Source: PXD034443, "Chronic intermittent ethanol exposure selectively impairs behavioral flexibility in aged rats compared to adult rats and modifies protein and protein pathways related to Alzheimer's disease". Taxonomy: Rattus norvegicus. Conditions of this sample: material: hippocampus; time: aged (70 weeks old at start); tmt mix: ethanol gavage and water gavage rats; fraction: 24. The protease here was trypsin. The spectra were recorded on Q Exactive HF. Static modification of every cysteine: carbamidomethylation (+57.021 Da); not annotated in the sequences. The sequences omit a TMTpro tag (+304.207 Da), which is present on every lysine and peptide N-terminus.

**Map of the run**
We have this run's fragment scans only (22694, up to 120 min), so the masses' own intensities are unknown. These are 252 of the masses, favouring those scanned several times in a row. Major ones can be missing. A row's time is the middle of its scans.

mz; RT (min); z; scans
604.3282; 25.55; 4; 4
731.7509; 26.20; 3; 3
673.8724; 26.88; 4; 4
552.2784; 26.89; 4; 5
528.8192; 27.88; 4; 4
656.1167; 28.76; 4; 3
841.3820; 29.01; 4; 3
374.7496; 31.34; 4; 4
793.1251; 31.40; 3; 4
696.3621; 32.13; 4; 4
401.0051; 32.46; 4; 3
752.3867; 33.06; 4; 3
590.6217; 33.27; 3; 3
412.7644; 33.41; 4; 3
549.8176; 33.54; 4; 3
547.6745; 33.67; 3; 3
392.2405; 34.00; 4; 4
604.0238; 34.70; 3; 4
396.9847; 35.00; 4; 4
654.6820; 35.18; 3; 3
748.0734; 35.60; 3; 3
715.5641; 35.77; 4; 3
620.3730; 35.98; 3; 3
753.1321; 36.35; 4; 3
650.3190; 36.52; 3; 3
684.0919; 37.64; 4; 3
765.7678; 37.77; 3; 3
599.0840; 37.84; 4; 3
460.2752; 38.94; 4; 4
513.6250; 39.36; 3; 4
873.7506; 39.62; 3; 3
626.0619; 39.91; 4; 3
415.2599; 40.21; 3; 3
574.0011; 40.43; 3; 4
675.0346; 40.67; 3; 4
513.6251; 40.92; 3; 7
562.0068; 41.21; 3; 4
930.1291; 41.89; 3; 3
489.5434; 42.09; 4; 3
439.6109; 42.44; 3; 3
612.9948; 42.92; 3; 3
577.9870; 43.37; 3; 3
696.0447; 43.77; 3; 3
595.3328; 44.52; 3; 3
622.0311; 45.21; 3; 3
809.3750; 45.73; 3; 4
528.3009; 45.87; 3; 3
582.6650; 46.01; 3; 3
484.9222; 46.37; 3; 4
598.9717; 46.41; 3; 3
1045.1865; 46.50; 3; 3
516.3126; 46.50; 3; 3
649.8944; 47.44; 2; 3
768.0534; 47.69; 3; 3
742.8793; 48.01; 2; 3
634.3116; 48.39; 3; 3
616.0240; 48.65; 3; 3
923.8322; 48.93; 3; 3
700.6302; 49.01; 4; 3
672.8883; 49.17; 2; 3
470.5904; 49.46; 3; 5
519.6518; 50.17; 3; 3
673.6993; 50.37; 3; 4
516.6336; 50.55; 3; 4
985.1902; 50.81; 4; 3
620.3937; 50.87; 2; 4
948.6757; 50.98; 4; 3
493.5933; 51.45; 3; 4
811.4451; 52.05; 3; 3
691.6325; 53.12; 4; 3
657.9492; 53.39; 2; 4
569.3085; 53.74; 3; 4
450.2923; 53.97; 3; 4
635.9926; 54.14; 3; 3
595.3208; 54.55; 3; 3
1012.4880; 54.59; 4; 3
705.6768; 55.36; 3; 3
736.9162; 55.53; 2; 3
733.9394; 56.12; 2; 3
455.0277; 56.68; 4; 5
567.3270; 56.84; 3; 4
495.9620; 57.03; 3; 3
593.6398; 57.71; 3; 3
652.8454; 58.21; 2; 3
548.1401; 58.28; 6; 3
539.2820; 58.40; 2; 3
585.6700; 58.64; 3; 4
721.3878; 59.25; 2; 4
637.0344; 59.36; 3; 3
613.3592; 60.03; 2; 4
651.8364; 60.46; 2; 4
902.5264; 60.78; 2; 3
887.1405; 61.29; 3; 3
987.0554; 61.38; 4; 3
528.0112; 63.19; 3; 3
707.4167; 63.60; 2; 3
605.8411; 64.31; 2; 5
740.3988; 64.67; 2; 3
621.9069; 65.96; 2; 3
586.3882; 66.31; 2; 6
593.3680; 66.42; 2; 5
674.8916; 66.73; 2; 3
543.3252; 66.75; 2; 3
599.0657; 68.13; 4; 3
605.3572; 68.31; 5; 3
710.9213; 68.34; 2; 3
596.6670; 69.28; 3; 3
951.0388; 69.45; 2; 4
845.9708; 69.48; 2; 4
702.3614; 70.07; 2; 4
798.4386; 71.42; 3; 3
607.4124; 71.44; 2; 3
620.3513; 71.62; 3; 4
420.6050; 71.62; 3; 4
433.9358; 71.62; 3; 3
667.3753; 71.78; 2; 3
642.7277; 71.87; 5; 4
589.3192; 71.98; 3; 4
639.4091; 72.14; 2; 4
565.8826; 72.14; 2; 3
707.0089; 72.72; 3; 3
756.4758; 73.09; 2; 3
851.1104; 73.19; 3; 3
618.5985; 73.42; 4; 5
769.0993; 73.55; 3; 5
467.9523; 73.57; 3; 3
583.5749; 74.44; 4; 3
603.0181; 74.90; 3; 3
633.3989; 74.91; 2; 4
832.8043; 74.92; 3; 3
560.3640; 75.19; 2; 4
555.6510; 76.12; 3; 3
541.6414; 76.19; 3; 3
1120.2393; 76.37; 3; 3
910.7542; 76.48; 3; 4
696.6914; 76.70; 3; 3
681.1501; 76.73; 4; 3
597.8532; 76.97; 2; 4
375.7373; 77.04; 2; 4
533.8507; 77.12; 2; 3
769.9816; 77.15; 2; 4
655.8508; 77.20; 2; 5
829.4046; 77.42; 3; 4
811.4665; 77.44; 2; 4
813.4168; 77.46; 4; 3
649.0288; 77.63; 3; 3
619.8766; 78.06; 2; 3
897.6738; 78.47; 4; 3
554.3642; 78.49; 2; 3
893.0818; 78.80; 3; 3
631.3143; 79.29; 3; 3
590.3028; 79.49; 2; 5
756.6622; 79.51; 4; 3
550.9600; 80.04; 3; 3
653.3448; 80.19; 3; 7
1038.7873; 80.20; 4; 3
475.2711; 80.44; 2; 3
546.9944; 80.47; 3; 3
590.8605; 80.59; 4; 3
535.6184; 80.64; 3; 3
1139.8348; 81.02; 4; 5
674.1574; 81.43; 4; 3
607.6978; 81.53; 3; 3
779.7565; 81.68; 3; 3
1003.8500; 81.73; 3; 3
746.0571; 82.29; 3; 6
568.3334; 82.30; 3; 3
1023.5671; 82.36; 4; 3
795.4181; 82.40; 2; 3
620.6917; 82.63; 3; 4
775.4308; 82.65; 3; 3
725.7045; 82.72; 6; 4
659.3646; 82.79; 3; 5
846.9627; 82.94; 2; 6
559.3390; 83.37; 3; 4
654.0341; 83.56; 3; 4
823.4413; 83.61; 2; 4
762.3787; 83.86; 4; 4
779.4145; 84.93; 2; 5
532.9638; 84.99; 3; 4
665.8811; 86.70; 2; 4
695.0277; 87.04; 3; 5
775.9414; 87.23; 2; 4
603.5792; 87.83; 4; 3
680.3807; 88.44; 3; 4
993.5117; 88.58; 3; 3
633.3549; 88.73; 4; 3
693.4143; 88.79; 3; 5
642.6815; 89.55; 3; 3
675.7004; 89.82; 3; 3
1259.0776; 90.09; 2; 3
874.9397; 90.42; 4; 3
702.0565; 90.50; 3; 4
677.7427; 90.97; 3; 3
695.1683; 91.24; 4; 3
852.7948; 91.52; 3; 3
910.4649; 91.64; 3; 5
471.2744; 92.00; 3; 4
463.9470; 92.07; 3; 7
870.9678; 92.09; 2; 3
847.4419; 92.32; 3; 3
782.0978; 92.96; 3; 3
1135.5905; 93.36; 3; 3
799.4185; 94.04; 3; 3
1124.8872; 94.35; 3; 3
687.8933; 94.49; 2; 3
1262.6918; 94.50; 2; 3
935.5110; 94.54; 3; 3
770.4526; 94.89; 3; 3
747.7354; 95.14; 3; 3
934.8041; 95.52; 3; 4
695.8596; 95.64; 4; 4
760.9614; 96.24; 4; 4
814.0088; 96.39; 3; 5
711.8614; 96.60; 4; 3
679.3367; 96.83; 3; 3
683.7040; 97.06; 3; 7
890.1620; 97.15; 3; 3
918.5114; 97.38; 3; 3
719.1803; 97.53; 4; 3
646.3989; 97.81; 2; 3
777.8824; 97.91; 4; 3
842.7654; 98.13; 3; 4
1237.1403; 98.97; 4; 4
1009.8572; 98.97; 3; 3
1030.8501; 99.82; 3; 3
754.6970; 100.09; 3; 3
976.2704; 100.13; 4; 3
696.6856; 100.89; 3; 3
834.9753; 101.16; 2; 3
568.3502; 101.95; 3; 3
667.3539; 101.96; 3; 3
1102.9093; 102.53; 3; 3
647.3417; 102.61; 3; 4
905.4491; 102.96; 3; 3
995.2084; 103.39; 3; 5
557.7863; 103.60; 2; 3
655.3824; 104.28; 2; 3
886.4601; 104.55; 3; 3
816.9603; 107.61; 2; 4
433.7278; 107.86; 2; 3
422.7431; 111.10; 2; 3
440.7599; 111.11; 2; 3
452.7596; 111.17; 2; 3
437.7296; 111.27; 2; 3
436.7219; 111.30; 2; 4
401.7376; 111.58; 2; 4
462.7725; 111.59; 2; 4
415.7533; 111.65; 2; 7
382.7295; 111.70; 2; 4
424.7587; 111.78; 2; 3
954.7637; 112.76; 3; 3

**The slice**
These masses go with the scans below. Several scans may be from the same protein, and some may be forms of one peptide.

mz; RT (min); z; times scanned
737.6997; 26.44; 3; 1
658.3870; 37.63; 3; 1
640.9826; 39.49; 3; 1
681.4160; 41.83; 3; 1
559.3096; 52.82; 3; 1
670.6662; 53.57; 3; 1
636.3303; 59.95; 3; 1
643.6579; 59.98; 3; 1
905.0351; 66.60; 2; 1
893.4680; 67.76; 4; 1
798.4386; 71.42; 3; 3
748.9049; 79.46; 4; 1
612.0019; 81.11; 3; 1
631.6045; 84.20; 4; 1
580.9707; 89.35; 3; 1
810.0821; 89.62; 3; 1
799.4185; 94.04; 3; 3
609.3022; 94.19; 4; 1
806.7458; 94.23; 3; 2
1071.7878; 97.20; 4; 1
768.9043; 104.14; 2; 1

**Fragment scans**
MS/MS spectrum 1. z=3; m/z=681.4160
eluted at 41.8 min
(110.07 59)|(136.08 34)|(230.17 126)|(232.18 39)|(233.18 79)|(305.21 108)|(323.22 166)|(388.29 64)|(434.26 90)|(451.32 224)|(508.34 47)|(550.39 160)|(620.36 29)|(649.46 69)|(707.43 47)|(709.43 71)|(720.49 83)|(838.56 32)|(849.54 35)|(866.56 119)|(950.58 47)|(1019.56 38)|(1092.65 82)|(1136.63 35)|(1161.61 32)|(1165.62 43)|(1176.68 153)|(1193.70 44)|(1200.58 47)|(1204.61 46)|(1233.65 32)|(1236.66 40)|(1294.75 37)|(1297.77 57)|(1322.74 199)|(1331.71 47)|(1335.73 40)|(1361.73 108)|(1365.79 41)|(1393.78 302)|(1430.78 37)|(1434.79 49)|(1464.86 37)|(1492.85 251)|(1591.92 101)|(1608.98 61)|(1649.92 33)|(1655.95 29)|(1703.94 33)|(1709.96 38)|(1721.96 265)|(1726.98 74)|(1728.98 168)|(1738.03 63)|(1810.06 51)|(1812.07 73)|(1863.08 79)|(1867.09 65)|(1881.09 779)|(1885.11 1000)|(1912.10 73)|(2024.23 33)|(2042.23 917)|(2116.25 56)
ID: EKPETEAVVK - near certain, 99%
Source protein: Spectrin beta chain (Sptbn1, A6JQC5)
Assignments:
2042.23,parent
1393.78,b7
1492.85,b8
451.32,y1
1322.74,b6
550.39,y2
1176.68,y8
866.56,b2
305.21,tag ion
1591.92,b9
434.26,b1
720.49,y4
1092.65,b4
649.46,y3
1608.98,y9
950.58,y6
1193.70,b5
1365.79,a7
1294.75,a6
1464.86,a8
849.54,y5
838.56,a2

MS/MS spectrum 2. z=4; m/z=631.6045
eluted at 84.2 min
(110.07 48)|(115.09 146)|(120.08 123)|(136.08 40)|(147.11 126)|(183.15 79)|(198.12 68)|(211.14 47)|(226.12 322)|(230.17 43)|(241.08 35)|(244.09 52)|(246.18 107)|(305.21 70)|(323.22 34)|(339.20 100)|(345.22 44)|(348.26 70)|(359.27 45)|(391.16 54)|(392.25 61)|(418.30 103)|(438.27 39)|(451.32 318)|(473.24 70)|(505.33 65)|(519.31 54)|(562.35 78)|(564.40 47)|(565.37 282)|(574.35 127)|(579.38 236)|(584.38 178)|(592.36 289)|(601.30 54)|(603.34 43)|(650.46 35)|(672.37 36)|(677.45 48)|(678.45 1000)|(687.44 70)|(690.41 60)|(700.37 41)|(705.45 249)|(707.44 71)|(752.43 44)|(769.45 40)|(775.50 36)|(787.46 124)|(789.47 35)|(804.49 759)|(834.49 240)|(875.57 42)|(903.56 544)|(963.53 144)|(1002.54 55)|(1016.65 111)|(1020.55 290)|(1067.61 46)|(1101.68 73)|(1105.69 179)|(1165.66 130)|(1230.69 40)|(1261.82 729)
ID: LSSIEEGPLFDQVPQQK - near certain, 99%
Source protein: Microtubule-associated protein (Map4, A0A8I5ZRQ1)
Assignments:
804.49,y4
903.56,y5
226.12,PQ internal
451.32,y1
1020.55,b7
592.36,b3
705.45,b4
834.49,b5
579.38,y2
963.53,b6
574.35,b3-H2O
787.46,y4-NH3
120.08,immonium F
418.30,b1
183.15,PL-CO internal
562.35,y2-NH3
707.44,y3
305.21,tag ion
687.44,b4-H2O
473.24,PLFD internal
198.12,PQ-CO internal
505.33,b2
690.41,y3-NH3
1002.54,b7-H2O
601.30,PLFDQ internal
391.16,FDQ internal
244.09,DQ internal
677.45,a4
211.14,PL internal
752.43,y10^2
700.37,PLFDQV internal
1230.69,b9

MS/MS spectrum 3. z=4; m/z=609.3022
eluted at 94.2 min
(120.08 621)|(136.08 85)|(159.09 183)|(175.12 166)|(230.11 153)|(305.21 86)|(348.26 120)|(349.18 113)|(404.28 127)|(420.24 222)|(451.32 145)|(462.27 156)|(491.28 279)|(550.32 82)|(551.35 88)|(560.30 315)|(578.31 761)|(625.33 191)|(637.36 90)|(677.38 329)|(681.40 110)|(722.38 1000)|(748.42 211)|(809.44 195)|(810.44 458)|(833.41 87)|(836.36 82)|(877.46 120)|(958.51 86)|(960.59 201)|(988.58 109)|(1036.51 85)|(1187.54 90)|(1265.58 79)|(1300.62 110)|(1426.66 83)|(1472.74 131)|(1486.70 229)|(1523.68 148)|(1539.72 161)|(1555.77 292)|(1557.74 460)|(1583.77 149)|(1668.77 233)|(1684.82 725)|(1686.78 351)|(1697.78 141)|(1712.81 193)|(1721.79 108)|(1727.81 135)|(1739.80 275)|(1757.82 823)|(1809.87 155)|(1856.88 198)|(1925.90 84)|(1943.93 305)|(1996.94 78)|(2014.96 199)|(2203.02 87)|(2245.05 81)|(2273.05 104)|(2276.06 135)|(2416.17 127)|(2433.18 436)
ID: no peptide assigned

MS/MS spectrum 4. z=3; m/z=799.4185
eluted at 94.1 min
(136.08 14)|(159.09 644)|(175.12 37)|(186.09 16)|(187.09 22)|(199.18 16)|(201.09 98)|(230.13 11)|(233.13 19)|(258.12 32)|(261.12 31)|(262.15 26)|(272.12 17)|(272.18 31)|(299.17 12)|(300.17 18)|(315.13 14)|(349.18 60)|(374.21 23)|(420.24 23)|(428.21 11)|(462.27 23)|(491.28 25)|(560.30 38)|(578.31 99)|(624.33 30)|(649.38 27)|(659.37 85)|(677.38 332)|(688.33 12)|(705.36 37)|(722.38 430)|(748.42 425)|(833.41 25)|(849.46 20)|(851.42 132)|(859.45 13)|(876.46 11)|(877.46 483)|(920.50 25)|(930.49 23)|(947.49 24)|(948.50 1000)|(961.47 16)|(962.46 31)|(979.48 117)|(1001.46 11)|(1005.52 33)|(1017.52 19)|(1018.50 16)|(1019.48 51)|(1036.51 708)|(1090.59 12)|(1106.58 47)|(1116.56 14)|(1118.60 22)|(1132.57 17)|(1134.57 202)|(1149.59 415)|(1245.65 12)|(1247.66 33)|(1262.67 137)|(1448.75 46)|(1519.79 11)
ID: DASVAEAWLLGQEPYLSSR - near certain, 99%
Source protein: Spectrin beta chain (Sptbn1, A6JQC5)
Assignments:
948.50,b7
1036.51,y9
159.09,immonium W
877.46,b6
722.38,y6
748.42,b5
1149.59,y10
677.38,b4
1134.57,b8
1262.67,y11
851.42,y7
979.48,y8
578.31,b3
201.09,AE internal
659.37,b4-H2O
349.18,y3
1019.48,y9-NH3
1106.58,a8
1448.75,y12
560.30,b3-H2O
175.12,y1
705.36,y6-NH3
1247.66,b9
258.12,AW internal
272.18,WL-CO internal
962.46,y8-NH3
261.12,PY internal
649.38,a4
262.15,y2
833.41,y7-H2O
920.50,a7
491.28,b2
420.24,b1
930.49,b7-H2O
462.27,y4
374.21,PYL internal
849.46,a6
233.13,PY-CO internal
300.17,WL internal
272.12,AEA internal
1132.57,y10-NH3
961.47,y8-H2O
186.09,GQ internal
1018.50,y9-H2O
1116.56,b8-H2O
136.08,immonium Y
315.13,GQE internal
859.45,b6-H2O
1245.65,y11-NH3
299.17,LGQ internal
428.21,LGQE internal
230.13,AW-CO internal
1519.79,y13

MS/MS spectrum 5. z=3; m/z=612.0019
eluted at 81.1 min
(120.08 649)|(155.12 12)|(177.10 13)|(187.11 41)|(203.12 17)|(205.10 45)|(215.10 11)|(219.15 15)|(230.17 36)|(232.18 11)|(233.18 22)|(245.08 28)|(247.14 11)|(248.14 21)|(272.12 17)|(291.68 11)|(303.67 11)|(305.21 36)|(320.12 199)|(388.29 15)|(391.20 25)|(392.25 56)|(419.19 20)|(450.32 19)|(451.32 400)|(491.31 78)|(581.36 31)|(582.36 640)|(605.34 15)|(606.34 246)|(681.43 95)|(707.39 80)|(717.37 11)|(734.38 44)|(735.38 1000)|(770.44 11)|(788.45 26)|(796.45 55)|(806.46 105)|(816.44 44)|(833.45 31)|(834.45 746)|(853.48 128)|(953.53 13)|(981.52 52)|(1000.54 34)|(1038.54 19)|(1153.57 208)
ID: SVDEVFGDVMK - near certain, 99%
Source protein: UMP-CMP kinase (Cmpk1, Q4KM73)
Assignments:
735.38,b4
834.45,b5
120.08,immonium F
582.36,y2
451.32,y1
606.34,b3
1153.57,b8
320.12,FGD internal
853.48,y5
806.46,a5
681.43,y3
707.39,a4
491.31,b2
392.25,b1
796.45,y4
981.52,b6
205.10,FG internal
816.44,b5-H2O
187.11,VD-CO internal
305.21,tag ion
1000.54,y6
245.08,DE internal
419.19,VFGD internal
1038.54,b7
272.12,GDV internal
219.15,VF-CO internal
177.10,FG-CO internal
953.53,a6
291.68,y2^2
215.10,VD internal
247.14,VF internal
717.37,b4-H2O

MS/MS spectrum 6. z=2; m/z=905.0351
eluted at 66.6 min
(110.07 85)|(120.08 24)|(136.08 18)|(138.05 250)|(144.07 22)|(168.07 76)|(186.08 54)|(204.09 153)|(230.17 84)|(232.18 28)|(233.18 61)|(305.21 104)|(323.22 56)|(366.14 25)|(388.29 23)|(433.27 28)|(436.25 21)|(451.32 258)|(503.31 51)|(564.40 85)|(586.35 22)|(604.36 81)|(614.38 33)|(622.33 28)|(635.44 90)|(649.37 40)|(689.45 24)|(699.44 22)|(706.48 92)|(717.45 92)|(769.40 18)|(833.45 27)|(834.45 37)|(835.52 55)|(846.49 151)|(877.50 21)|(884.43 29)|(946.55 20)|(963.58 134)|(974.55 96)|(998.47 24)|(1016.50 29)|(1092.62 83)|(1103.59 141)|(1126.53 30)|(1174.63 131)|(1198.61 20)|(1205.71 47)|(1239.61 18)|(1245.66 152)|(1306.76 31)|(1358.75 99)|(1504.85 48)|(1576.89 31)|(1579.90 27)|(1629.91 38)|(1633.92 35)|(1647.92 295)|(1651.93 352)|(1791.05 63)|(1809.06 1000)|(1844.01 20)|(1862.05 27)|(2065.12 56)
ID: PTTLEGAEAAIK - near certain, 99%
Source protein: Spectrin beta chain (Sptbn1, A6JQC5)
Assignments:
1809.06,parent
451.32,y1
1245.66,b10
846.49,b5
1103.59,b8
963.58,y7
1174.63,b9
305.21,tag ion
1358.75,b11
974.55,b7
706.48,y4
717.45,b4
635.44,y3
564.40,y2
1092.62,y8
604.36,b3
835.52,y5
503.31,b2
1205.71,y9
1306.76,y10
689.45,y4-NH3
699.44,b4-H2O
586.35,b3-H2O
946.55,y7-NH3

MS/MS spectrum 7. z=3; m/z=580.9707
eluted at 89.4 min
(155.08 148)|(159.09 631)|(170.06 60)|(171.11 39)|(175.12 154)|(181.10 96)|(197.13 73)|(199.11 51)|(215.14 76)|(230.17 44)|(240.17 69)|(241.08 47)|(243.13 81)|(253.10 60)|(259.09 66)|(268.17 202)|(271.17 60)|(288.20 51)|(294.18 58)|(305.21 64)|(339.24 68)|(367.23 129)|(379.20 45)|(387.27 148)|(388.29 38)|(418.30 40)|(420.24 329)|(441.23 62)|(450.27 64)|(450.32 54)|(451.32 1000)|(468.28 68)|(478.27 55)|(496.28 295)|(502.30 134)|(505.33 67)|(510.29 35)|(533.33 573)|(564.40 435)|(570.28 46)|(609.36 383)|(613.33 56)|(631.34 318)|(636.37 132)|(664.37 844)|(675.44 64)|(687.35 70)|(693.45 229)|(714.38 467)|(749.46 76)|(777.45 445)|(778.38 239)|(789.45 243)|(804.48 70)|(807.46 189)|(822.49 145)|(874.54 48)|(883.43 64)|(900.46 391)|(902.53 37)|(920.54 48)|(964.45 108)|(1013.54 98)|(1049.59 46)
ID: DLMLWM(ox)EDVIR - near certain, 99%
Source protein: Spectrin beta chain (Sptbn1, A6JQC5)
Assignments:
664.37,b3
159.09,immonium W
533.33,b2
714.38,y6-CH4SO
777.45,b4
900.46,y7-CH4SO
420.24,b1
631.34,y5
778.38,y6
175.12,y1
387.27,y3
502.30,y4
636.37,a3
964.45,y7
1013.54,y8-CH4SO
749.46,a4
505.33,a2
305.21,tag ion
271.17,y2-NH3
613.33,y5-H2O
288.20,y2

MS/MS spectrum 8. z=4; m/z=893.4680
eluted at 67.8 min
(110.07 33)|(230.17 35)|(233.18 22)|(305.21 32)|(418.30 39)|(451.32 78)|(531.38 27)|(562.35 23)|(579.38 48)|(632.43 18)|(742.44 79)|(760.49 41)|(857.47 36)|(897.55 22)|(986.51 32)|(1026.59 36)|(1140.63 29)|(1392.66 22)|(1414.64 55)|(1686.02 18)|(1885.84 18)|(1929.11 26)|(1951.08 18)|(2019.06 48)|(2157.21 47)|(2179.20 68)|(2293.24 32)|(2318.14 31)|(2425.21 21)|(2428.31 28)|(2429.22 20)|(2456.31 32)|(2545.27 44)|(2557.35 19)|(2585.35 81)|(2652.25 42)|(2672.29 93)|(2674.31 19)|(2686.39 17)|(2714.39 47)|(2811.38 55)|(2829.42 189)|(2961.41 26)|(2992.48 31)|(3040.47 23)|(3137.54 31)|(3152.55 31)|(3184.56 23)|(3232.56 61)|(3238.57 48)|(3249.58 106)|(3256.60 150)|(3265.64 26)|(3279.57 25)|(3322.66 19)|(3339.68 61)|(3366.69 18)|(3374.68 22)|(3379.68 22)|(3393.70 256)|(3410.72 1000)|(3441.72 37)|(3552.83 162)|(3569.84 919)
ID: LLTQHENIKNEIDNYEEDYQK with a sodium ion in place of a proton (+21.982 Da); the site is not settled - very likely, 90%
Source protein: Spectrin beta chain (Sptbn1, A6JQC5)
Assignments:
2829.42,b18
2585.35,b16
742.44,y3
451.32,y1
2179.20,b13
2811.38,y17
579.38,y2
2714.39,b17
2545.27,y15
760.49,b4
418.30,b1
857.47,y4
1026.59,b6
110.07,immonium H
2293.24,b14
2456.31,b15
986.51,y5
305.21,tag ion
2318.14,y13
2992.48,b19
1140.63,b7
2428.31,a15
531.38,b2
1929.11,b11
562.35,y2-NH3
3040.47,y19
897.55,b5
1392.66,y8
2557.35,a16
2674.31,y16
1686.02,b9
632.43,b3
1885.84,y12
2686.39,a17

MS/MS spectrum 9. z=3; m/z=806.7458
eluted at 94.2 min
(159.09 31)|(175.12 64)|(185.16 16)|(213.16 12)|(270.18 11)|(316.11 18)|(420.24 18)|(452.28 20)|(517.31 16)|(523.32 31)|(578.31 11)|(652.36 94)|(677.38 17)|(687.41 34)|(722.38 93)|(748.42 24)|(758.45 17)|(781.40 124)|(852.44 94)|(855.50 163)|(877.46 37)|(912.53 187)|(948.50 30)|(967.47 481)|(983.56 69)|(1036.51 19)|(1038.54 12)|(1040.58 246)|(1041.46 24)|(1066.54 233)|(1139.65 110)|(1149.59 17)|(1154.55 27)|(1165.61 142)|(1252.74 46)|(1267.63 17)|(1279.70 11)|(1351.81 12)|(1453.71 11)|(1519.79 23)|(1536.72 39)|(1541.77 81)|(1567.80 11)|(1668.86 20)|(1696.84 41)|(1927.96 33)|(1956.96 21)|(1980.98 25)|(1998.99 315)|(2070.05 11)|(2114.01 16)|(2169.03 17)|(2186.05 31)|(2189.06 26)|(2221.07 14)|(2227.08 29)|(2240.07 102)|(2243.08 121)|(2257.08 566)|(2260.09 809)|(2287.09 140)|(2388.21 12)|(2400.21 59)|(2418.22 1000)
ID: not identified

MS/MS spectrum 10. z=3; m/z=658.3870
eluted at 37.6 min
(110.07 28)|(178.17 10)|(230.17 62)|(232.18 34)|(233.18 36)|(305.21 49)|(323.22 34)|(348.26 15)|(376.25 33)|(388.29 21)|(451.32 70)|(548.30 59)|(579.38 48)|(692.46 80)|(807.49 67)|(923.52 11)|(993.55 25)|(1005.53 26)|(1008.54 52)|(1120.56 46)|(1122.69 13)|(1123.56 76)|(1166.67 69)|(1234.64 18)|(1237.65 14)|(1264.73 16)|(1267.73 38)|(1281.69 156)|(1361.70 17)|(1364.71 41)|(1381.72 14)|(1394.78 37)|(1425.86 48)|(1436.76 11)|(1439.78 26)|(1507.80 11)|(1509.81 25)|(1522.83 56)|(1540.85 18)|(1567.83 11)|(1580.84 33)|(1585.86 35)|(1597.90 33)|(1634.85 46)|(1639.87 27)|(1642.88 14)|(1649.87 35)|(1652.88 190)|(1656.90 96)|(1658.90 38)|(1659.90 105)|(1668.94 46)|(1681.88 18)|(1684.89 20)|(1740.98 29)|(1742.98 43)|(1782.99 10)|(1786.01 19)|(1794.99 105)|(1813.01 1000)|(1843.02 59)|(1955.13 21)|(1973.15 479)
ID: AGDKADDIQK - near certain, 99%
Source protein: Spectrin beta chain (Sptbn1, A6JQC5)
Assignments:
1973.15,parent
1281.69,b7
692.46,y3
451.32,y1
1166.67,b6
807.49,y4
548.30,b3
1522.83,b9
305.21,tag ion
579.38,y2
1425.86,y7
1394.78,b8
1597.90,y9
376.25,b1
993.55,y6
348.26,a1

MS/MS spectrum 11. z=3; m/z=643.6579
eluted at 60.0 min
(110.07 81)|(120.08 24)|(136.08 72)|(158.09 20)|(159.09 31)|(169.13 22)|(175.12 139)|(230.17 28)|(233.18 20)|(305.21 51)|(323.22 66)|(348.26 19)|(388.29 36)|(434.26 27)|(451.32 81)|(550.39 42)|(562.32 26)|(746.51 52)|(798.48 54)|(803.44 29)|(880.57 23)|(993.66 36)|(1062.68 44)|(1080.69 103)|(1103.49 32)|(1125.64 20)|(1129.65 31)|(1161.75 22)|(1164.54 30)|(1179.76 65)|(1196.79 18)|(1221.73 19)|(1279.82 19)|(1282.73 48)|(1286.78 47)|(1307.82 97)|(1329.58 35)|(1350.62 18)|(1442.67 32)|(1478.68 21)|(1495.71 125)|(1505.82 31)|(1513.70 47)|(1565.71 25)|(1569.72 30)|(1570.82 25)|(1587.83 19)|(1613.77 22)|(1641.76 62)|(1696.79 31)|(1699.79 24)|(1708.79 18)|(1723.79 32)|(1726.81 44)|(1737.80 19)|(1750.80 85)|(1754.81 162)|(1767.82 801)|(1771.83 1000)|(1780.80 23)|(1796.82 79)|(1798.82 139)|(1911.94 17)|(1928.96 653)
ID: not identified

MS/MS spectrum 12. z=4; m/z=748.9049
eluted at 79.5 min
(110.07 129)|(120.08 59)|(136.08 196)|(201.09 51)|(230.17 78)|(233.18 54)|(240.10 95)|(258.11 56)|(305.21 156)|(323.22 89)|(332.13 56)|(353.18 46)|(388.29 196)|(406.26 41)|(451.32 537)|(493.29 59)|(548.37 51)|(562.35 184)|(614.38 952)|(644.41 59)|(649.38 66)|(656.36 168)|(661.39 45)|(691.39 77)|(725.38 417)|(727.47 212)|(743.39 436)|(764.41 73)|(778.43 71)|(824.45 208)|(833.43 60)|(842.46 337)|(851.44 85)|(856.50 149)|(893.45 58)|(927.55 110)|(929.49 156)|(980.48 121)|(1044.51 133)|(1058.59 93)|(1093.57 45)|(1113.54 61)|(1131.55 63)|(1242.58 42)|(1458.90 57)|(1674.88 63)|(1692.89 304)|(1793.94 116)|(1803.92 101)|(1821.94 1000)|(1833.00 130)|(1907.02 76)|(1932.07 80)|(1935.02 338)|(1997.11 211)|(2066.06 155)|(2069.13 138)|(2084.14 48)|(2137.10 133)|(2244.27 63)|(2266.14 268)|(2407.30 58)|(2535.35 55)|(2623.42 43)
ID: TSYSVSDSEKEIMAEIYK - near certain, 99%
Source protein: Cathepsin B (Ctsb, P00787)
Assignments:
1821.94,b11
614.38,y2
451.32,y1
743.39,b4
725.38,b4-H2O
1935.02,b12
842.46,b5
1692.89,b10
2266.14,b15
727.47,y3
824.45,b5-H2O
136.08,immonium Y
562.35,EK internal
656.36,b3
305.21,tag ion
929.49,b6
2066.06,b13
2137.10,b14
1044.51,b7
1793.94,a11
927.55,y5
1803.92,b11-H2O
1058.59,y6
1932.07,y11-NH3
691.39,EKE internal
1907.02,a12
764.41,DSEK internal
778.43,SEKE internal
649.38,SEK internal
1131.55,b8
1674.88,b10-H2O
1113.54,b8-H2O
493.29,b2
332.13,MAE internal
201.09,AE internal
1242.58,b9-H2O
406.26,b1

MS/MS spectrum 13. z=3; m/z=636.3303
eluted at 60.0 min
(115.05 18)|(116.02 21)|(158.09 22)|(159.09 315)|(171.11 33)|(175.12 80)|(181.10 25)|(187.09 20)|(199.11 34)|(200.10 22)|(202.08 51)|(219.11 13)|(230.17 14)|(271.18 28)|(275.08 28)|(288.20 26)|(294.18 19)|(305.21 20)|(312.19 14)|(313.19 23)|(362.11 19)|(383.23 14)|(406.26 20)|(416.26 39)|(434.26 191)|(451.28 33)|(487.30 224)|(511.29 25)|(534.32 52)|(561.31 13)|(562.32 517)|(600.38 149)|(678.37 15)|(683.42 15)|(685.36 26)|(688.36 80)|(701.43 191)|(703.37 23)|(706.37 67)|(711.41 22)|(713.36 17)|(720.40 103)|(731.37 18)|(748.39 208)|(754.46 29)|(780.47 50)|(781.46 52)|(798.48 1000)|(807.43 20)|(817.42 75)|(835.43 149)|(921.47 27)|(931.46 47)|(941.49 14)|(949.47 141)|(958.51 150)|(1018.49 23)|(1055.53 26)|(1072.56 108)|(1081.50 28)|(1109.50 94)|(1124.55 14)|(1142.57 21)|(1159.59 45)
ID: EQWSNCPTIAQIR - near certain, 99%
Source protein: Cathepsin B (Ctsb, P00787)
Assignments:
798.48,y7
562.32,b2
159.09,immonium W
487.30,y4
748.39,b3
701.43,y6
434.26,b1
958.51,y8
835.43,b4
600.38,y5
949.47,b5
1072.56,y9
720.40,a3
1109.50,b6
175.12,y1
817.42,b4-H2O
781.46,y7-NH3
534.32,a2
202.08,SN internal
780.47,y7-H2O
931.46,b5-H2O
1159.59,y10
416.26,y3
199.11,PT internal
171.11,PT-CO internal
275.08,NC internal
271.18,y2-NH3
1081.50,a6
921.47,a5
1055.53,y9-NH3
288.20,y2
511.29,PTIAQ internal
181.10,PT-H2O internal
313.19,IAQ internal
158.09,y1-NH3
200.10,AQ internal
1142.57,y10-NH3
807.43,a4
406.26,a1
305.21,tag ion
294.18,PTI-H2O internal
362.11,SNC internal
731.37,b3-NH3
683.42,y6-H2O
941.49,y8-NH3
312.19,PTI internal
383.23,PTIA internal

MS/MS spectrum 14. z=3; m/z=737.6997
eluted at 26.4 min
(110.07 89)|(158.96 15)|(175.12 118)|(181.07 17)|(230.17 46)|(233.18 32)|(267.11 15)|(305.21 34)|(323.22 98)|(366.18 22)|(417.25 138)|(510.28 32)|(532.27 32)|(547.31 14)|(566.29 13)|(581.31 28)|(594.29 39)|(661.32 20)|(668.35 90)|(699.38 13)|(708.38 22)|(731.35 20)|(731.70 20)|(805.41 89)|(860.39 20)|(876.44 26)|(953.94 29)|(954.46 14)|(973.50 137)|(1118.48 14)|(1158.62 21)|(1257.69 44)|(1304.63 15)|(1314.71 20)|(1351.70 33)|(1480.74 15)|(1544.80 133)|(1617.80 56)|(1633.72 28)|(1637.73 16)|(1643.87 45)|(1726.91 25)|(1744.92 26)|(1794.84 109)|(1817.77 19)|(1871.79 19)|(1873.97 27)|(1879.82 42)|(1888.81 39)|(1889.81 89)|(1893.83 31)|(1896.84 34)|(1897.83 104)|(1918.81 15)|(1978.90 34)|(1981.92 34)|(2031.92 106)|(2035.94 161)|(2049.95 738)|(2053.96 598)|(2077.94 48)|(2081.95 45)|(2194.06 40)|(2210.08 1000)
ID: CEHEEEKEDLER - near certain, 99%
Source protein: Rab3 GTPase-activating protein catalytic subunit (Rab3gap1, F1LP59)
Assignments:
417.25,y3
175.12,y1
1794.84,b9
110.07,immonium H
1617.80,y10
594.29,b2
305.21,tag ion
1351.70,y8
532.27,y4
366.18,b3^2
731.35,b3
860.39,b4
731.70,parent-H2O^3
661.32,y5
1480.74,y9
547.31,y6^2
1118.48,b6
566.29,a2

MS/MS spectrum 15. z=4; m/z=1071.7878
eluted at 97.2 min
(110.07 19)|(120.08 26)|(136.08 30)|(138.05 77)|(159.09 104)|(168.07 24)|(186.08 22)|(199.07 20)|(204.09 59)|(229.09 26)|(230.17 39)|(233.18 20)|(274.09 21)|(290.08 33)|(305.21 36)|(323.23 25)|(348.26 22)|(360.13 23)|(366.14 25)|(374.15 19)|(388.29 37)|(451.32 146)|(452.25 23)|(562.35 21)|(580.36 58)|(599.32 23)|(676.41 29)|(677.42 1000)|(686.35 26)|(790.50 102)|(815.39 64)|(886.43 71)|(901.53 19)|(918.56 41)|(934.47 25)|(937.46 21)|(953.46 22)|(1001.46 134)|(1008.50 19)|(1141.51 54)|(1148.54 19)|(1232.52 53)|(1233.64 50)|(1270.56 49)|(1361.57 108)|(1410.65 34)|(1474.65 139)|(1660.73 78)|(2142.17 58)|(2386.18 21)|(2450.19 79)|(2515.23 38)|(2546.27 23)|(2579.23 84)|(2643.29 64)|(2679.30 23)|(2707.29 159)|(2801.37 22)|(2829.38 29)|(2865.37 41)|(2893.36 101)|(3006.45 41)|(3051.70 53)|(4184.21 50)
ID: M(ox)FSEADACELWIDEKEQWLNNMQIPEK with an M+1 precursor - near certain, 98%
Source protein: Spectrin beta chain (Sptbn1, A6JQC5)
Assignments:
677.42,y3
2707.29,b17
451.32,y1
1474.65,b10
1001.46,b6
1361.57,b9
159.09,immonium W
790.50,y4
2893.36,b18
2579.23,b16
2450.19,b15
1660.73,b11
886.43,b5
2643.29,b17-CH4SO
815.39,b4
580.36,y2
1232.52,b8
2865.37,a18
918.56,y5
3006.45,b19
2515.23,b16-CH4SO
305.21,tag ion
1410.65,b10-CH4SO
290.08,CE internal
2829.38,b18-CH4SO
229.09,NN internal
686.35,b3
120.08,immonium F
599.32,b2
360.13,NNM internal
2679.30,a17
452.25,b1
2386.18,b15-CH4SO
562.35,y2-H2O
937.46,b6-CH4SO
374.15,NMQ internal
1008.50,b7-CH4SO
901.53,y5-NH3

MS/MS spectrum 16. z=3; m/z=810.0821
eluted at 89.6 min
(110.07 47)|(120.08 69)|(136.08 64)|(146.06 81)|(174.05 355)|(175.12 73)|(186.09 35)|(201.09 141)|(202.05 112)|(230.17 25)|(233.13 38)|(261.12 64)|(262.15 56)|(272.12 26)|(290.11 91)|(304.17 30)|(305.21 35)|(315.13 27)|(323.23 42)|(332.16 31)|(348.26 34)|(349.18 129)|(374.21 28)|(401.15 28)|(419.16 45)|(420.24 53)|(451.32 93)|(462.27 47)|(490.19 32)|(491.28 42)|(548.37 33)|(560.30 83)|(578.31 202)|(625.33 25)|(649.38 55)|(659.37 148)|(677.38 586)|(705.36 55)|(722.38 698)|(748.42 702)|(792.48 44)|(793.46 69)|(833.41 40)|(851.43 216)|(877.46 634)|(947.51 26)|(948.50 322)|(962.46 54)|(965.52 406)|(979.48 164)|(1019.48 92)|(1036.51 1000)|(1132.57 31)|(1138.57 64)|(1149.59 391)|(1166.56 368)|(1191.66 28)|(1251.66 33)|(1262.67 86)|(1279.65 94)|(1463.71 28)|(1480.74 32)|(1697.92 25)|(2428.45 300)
Relative to scan 4, the neutral mass is about 31.99 Da heavier. Shared peaks include that scan's y3, y4, y6, y7, y8, y9, y10 and y11. Moved by the same mass: scan 4's b8 to 1166.56, b9 to 1279.65, y12 to 1480.74.
ID: DASVAEAW(diox)LLGQEPYLSSR - very likely, 90%
Source protein: Spectrin beta chain (Sptbn1, A6JQC5)
Assignments:
1036.51,y9
748.42,b5
722.38,y6
877.46,b6
677.38,b4
1149.59,y10
1166.56,b8
948.50,b7
851.43,y7
578.31,b3
979.48,y8
659.37,b4-H2O
201.09,AE internal
349.18,y3
1279.65,b9
1019.48,y9-NH3
290.11,AW(diox) internal
1262.67,y11
560.30,b3-H2O
175.12,y1
136.08,immonium Y
1138.57,a8
261.12,PY internal
262.15,y2
649.38,a4
705.36,y6-NH3
962.46,y8-NH3
420.24,b1
462.27,y4
419.16,EAW(diox) internal
491.28,b2
833.41,y7-H2O
233.13,PY-CO internal
305.21,tag ion
186.09,GQ internal
1251.66,a9
490.19,AEAW(diox) internal
1480.74,y12
1132.57,y10-NH3
332.16,y3-NH3
304.17,y5-H2O^2
401.15,EAW(diox)-H2O internal
1463.71,y12-NH3
374.21,PYL internal
315.13,GQE internal
272.12,AEA internal
625.33,y5

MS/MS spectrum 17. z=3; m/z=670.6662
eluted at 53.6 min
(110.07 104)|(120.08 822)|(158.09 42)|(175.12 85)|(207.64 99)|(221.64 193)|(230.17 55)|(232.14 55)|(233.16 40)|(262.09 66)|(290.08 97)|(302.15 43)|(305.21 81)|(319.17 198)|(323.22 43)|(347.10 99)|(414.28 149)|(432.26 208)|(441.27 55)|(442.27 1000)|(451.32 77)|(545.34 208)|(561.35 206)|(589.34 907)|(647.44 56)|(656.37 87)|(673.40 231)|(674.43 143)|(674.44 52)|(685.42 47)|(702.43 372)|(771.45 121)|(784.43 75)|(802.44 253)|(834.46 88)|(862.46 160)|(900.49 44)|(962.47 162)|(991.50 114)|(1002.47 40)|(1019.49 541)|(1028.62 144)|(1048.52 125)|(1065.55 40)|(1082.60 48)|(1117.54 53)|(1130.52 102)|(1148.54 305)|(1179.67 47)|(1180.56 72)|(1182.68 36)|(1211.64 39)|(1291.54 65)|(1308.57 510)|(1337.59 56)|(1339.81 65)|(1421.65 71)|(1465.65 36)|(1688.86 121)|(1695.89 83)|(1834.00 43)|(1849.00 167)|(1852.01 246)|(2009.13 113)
ID: HFICEGCEQLLSGR - near certain, 99%
Source protein: LIM and cysteine-rich domains protein 1 (Lmcd1, Q6AYF2)
Assignments:
442.27,b1
589.34,b2
120.08,immonium F
1019.49,y9
1308.57,y11
702.43,b3
1148.54,y10
802.44,y7
673.40,y6
432.26,y4
545.34,y5
561.35,a2
319.17,y3
221.64,b1^2
962.47,y8
862.46,b4
414.28,a1
674.43,a3
1048.52,b6
991.50,b5
110.07,immonium H
1130.52,y10-H2O
347.10,CEG internal
290.08,CE internal
834.46,a4
656.37,y6-NH3
175.12,y1
305.21,tag ion
784.43,y7-H2O
1421.65,y12
262.09,CE-CO internal
1291.54,y11-NH3
1337.59,b8
232.14,y2
302.15,y3-NH3
158.09,y1-NH3
1002.47,y9-NH3
1465.65,b9

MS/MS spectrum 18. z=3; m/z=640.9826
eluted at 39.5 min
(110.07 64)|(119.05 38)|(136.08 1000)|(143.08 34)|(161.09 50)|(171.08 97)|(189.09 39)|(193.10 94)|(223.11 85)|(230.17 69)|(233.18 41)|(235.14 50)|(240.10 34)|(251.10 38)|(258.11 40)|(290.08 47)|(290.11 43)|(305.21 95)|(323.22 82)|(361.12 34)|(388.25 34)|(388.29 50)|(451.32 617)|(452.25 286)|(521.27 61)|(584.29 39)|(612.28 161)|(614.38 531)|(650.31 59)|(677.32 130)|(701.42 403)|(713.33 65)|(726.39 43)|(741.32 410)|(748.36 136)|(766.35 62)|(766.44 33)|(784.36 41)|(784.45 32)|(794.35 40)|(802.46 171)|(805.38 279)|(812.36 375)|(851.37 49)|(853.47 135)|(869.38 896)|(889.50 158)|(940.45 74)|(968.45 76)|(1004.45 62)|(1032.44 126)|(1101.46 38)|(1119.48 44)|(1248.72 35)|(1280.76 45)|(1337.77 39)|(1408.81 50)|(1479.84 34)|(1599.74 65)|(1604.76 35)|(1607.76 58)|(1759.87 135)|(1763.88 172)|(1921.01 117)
ID: M(ox)CEAGYSTSYK - near certain, 99%
Source protein: Cathepsin B (Ctsb, P00787)
Assignments:
136.08,immonium Y
869.38,b5
451.32,y1
614.38,y2
741.32,b3
701.42,y3
812.36,b4
452.25,b1
805.38,b5-CH4SO
802.46,y4
612.28,b2
889.50,y5
748.36,b4-CH4SO
677.32,b3-CH4SO
1032.44,b6
171.08,ST-H2O internal
305.21,tag ion
223.11,YS-CO internal
968.45,b6-CH4SO
713.33,a3
1004.45,a6
161.09,ST-CO internal
851.37,b5-H2O
290.08,CE internal
1119.48,b7
784.36,a4
794.35,b4-H2O
258.11,EAG internal
189.09,ST internal
584.29,a2
1101.46,b7-H2O
251.10,YS internal
240.10,EAG-H2O internal
361.12,CEA internal
784.45,y4-H2O

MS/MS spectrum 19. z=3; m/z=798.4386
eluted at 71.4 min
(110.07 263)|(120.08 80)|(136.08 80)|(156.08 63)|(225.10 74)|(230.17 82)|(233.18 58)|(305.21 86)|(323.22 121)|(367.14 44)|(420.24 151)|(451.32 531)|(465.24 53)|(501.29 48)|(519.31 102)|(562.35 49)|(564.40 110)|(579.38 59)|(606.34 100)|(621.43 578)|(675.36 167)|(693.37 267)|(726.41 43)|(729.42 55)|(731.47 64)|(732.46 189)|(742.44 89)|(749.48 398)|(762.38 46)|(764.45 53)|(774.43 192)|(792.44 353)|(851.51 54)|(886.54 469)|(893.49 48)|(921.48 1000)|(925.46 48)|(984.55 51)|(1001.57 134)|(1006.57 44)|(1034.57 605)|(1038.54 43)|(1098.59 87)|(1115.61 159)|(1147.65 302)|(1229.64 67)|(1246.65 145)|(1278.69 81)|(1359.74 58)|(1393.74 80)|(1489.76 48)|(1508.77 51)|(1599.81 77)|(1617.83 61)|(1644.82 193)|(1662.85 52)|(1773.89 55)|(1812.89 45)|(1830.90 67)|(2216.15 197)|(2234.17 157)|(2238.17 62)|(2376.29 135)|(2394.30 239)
ID: DVSSVELLMNN(deam)HQGIK - near certain, 99%
Source protein: Spectrin beta chain (Sptbn1, A6JQC5)
Assignments:
921.48,b6
1034.57,b7
621.43,y3
451.32,y1
886.54,y5
749.48,y4
792.44,b5
1147.65,b8
693.37,b4
110.07,immonium H
1644.82,b12
774.43,b5-H2O
732.46,y4-NH3
675.36,b4-H2O
1115.61,y7
420.24,b1
1246.65,y8
1001.57,y6
564.40,y2
519.31,b2
606.34,b3
1098.59,y7-NH3
305.21,tag ion
1278.69,b9
731.47,y4-H2O
1359.74,y9
764.45,a5
984.55,y6-NH3
501.29,y6^2
893.49,a6
1489.76,b11-H2O
1812.89,b14-NH3
1006.57,a7
367.14,NN(deam)H internal

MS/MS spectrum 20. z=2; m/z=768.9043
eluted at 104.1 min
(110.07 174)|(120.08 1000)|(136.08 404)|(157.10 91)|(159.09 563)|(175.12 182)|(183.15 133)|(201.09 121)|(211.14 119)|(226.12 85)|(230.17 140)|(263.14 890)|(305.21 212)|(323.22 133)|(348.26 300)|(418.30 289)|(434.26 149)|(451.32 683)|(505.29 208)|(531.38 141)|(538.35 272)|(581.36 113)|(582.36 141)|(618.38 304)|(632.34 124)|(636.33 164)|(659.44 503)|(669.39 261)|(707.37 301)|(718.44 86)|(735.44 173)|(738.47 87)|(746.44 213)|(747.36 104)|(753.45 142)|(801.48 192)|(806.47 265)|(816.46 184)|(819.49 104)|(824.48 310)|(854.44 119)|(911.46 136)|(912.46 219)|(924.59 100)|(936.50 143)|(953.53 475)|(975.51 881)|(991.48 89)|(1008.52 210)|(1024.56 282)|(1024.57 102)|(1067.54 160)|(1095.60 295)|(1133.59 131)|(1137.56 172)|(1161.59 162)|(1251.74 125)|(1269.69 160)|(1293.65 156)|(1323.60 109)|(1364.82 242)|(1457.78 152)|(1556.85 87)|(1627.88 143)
ID: EALQNDWLPF - near certain, 99%
Source protein: UBX domain protein 6 (Ubxn6, A0A0G2K012)
Assignments:
120.08,immonium F
263.14,y2
975.51,b6
159.09,immonium W
618.38,b3
746.44,b4
305.21,tag ion
505.29,b2
1161.59,b7
434.26,b1
1133.59,a7
718.44,a4

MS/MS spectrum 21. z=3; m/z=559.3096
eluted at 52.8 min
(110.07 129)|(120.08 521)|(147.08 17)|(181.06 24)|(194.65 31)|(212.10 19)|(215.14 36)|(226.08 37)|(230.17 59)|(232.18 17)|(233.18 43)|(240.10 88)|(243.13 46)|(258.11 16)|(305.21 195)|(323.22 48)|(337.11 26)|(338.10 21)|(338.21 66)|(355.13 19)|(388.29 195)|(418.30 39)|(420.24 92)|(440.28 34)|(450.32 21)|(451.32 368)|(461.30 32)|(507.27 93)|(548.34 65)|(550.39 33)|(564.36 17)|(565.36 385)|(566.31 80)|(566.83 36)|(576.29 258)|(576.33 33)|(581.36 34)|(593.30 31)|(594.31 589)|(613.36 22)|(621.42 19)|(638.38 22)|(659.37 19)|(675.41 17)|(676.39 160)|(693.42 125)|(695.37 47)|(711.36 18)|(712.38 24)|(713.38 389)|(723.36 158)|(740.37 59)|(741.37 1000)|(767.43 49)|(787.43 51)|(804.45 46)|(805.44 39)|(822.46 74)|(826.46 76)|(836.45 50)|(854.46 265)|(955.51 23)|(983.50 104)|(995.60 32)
ID: N(deam)SSFLEQNK - near certain, 99%
Source protein: Microtubule-associated protein (Map4, A0A8I5ZRQ1)
Assignments:
741.37,b4
594.31,b3
120.08,immonium F
713.38,a4
565.36,y2
451.32,y1
854.46,b5
576.29,b3-H2O
305.21,tag ion
676.39,y3-NH3
723.36,b4-H2O
693.42,y3
983.50,b6
507.27,b2
420.24,b1
240.10,EQ-H2O internal
566.31,a3
826.46,a5
822.46,y4
548.34,y2-NH3
836.45,b5-H2O
243.13,LE internal
804.45,y4-H2O
805.44,y4-NH3
215.14,LE-CO internal
955.51,a6
675.41,y3-H2O
258.11,EQ internal

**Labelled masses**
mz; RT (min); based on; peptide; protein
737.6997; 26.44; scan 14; CEHEEEKEDLER; Rab3gap1
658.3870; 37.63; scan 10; AGDKADDIQK; Sptbn1
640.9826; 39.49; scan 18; M(ox)CEAGYSTSYK; Ctsb
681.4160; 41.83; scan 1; EKPETEAVVK; Sptbn1
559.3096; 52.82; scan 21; N(deam)SSFLEQNK; Map4
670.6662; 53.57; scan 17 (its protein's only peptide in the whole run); HFICEGCEQLLSGR; Lmcd1 (rests on one peptide)
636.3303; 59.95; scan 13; EQWSNCPTIAQIR; Ctsb
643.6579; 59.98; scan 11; unlabelled; -
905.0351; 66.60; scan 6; PTTLEGAEAAIK; Sptbn1
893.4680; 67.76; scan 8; LLTQHENIKNEIDNYEEDYQK and a sodium ion in place of a proton (+21.982 Da), position not fixed by the fragments; Sptbn1
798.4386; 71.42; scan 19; DVSSVELLMNN(deam)HQGIK; Sptbn1
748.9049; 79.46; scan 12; TSYSVSDSEKEIMAEIYK; Ctsb
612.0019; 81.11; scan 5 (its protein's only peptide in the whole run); SVDEVFGDVMK; Cmpk1 (rests on one peptide)
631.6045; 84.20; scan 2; LSSIEEGPLFDQVPQQK; Map4
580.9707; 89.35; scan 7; DLMLWM(ox)EDVIR; Sptbn1
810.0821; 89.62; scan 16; DASVAEAW(diox)LLGQEPYLSSR; Sptbn1
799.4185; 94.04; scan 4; DASVAEAWLLGQEPYLSSR; Sptbn1
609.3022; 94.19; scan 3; unlabelled; -
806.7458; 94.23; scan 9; unlabelled; -
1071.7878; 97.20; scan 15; M(ox)FSEADACELWIDEKEQWLNNMQIPEK with an M+1 precursor; Sptbn1
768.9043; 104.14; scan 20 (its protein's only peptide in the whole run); EALQNDWLPF; Ubxn6 (rests on one peptide)

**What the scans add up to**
- Scans 1, 4, 6, 7, 8, 10, 15, 16 and 19: 8 peptides of Spectrin beta chain (Sptbn1, A6JQC5). These scans cover residues 854-880, 1100-1120, 1198-1209, 1343-1352, 1875-1884, 1922-1932, 1942-1957 and 2025-2043 of its 2363 residues.
- Scans 2 and 21: 2 peptides of Microtubule-associated protein (Map4, A0A8I5ZRQ1). These scans cover residues 72-80 and 280-296 of its 904 residues.
- Scans 12, 13 and 18: 3 peptides of Cathepsin B (Ctsb, P00787). These scans cover residues 88-100, 210-220 and 228-245 of its 339 residues.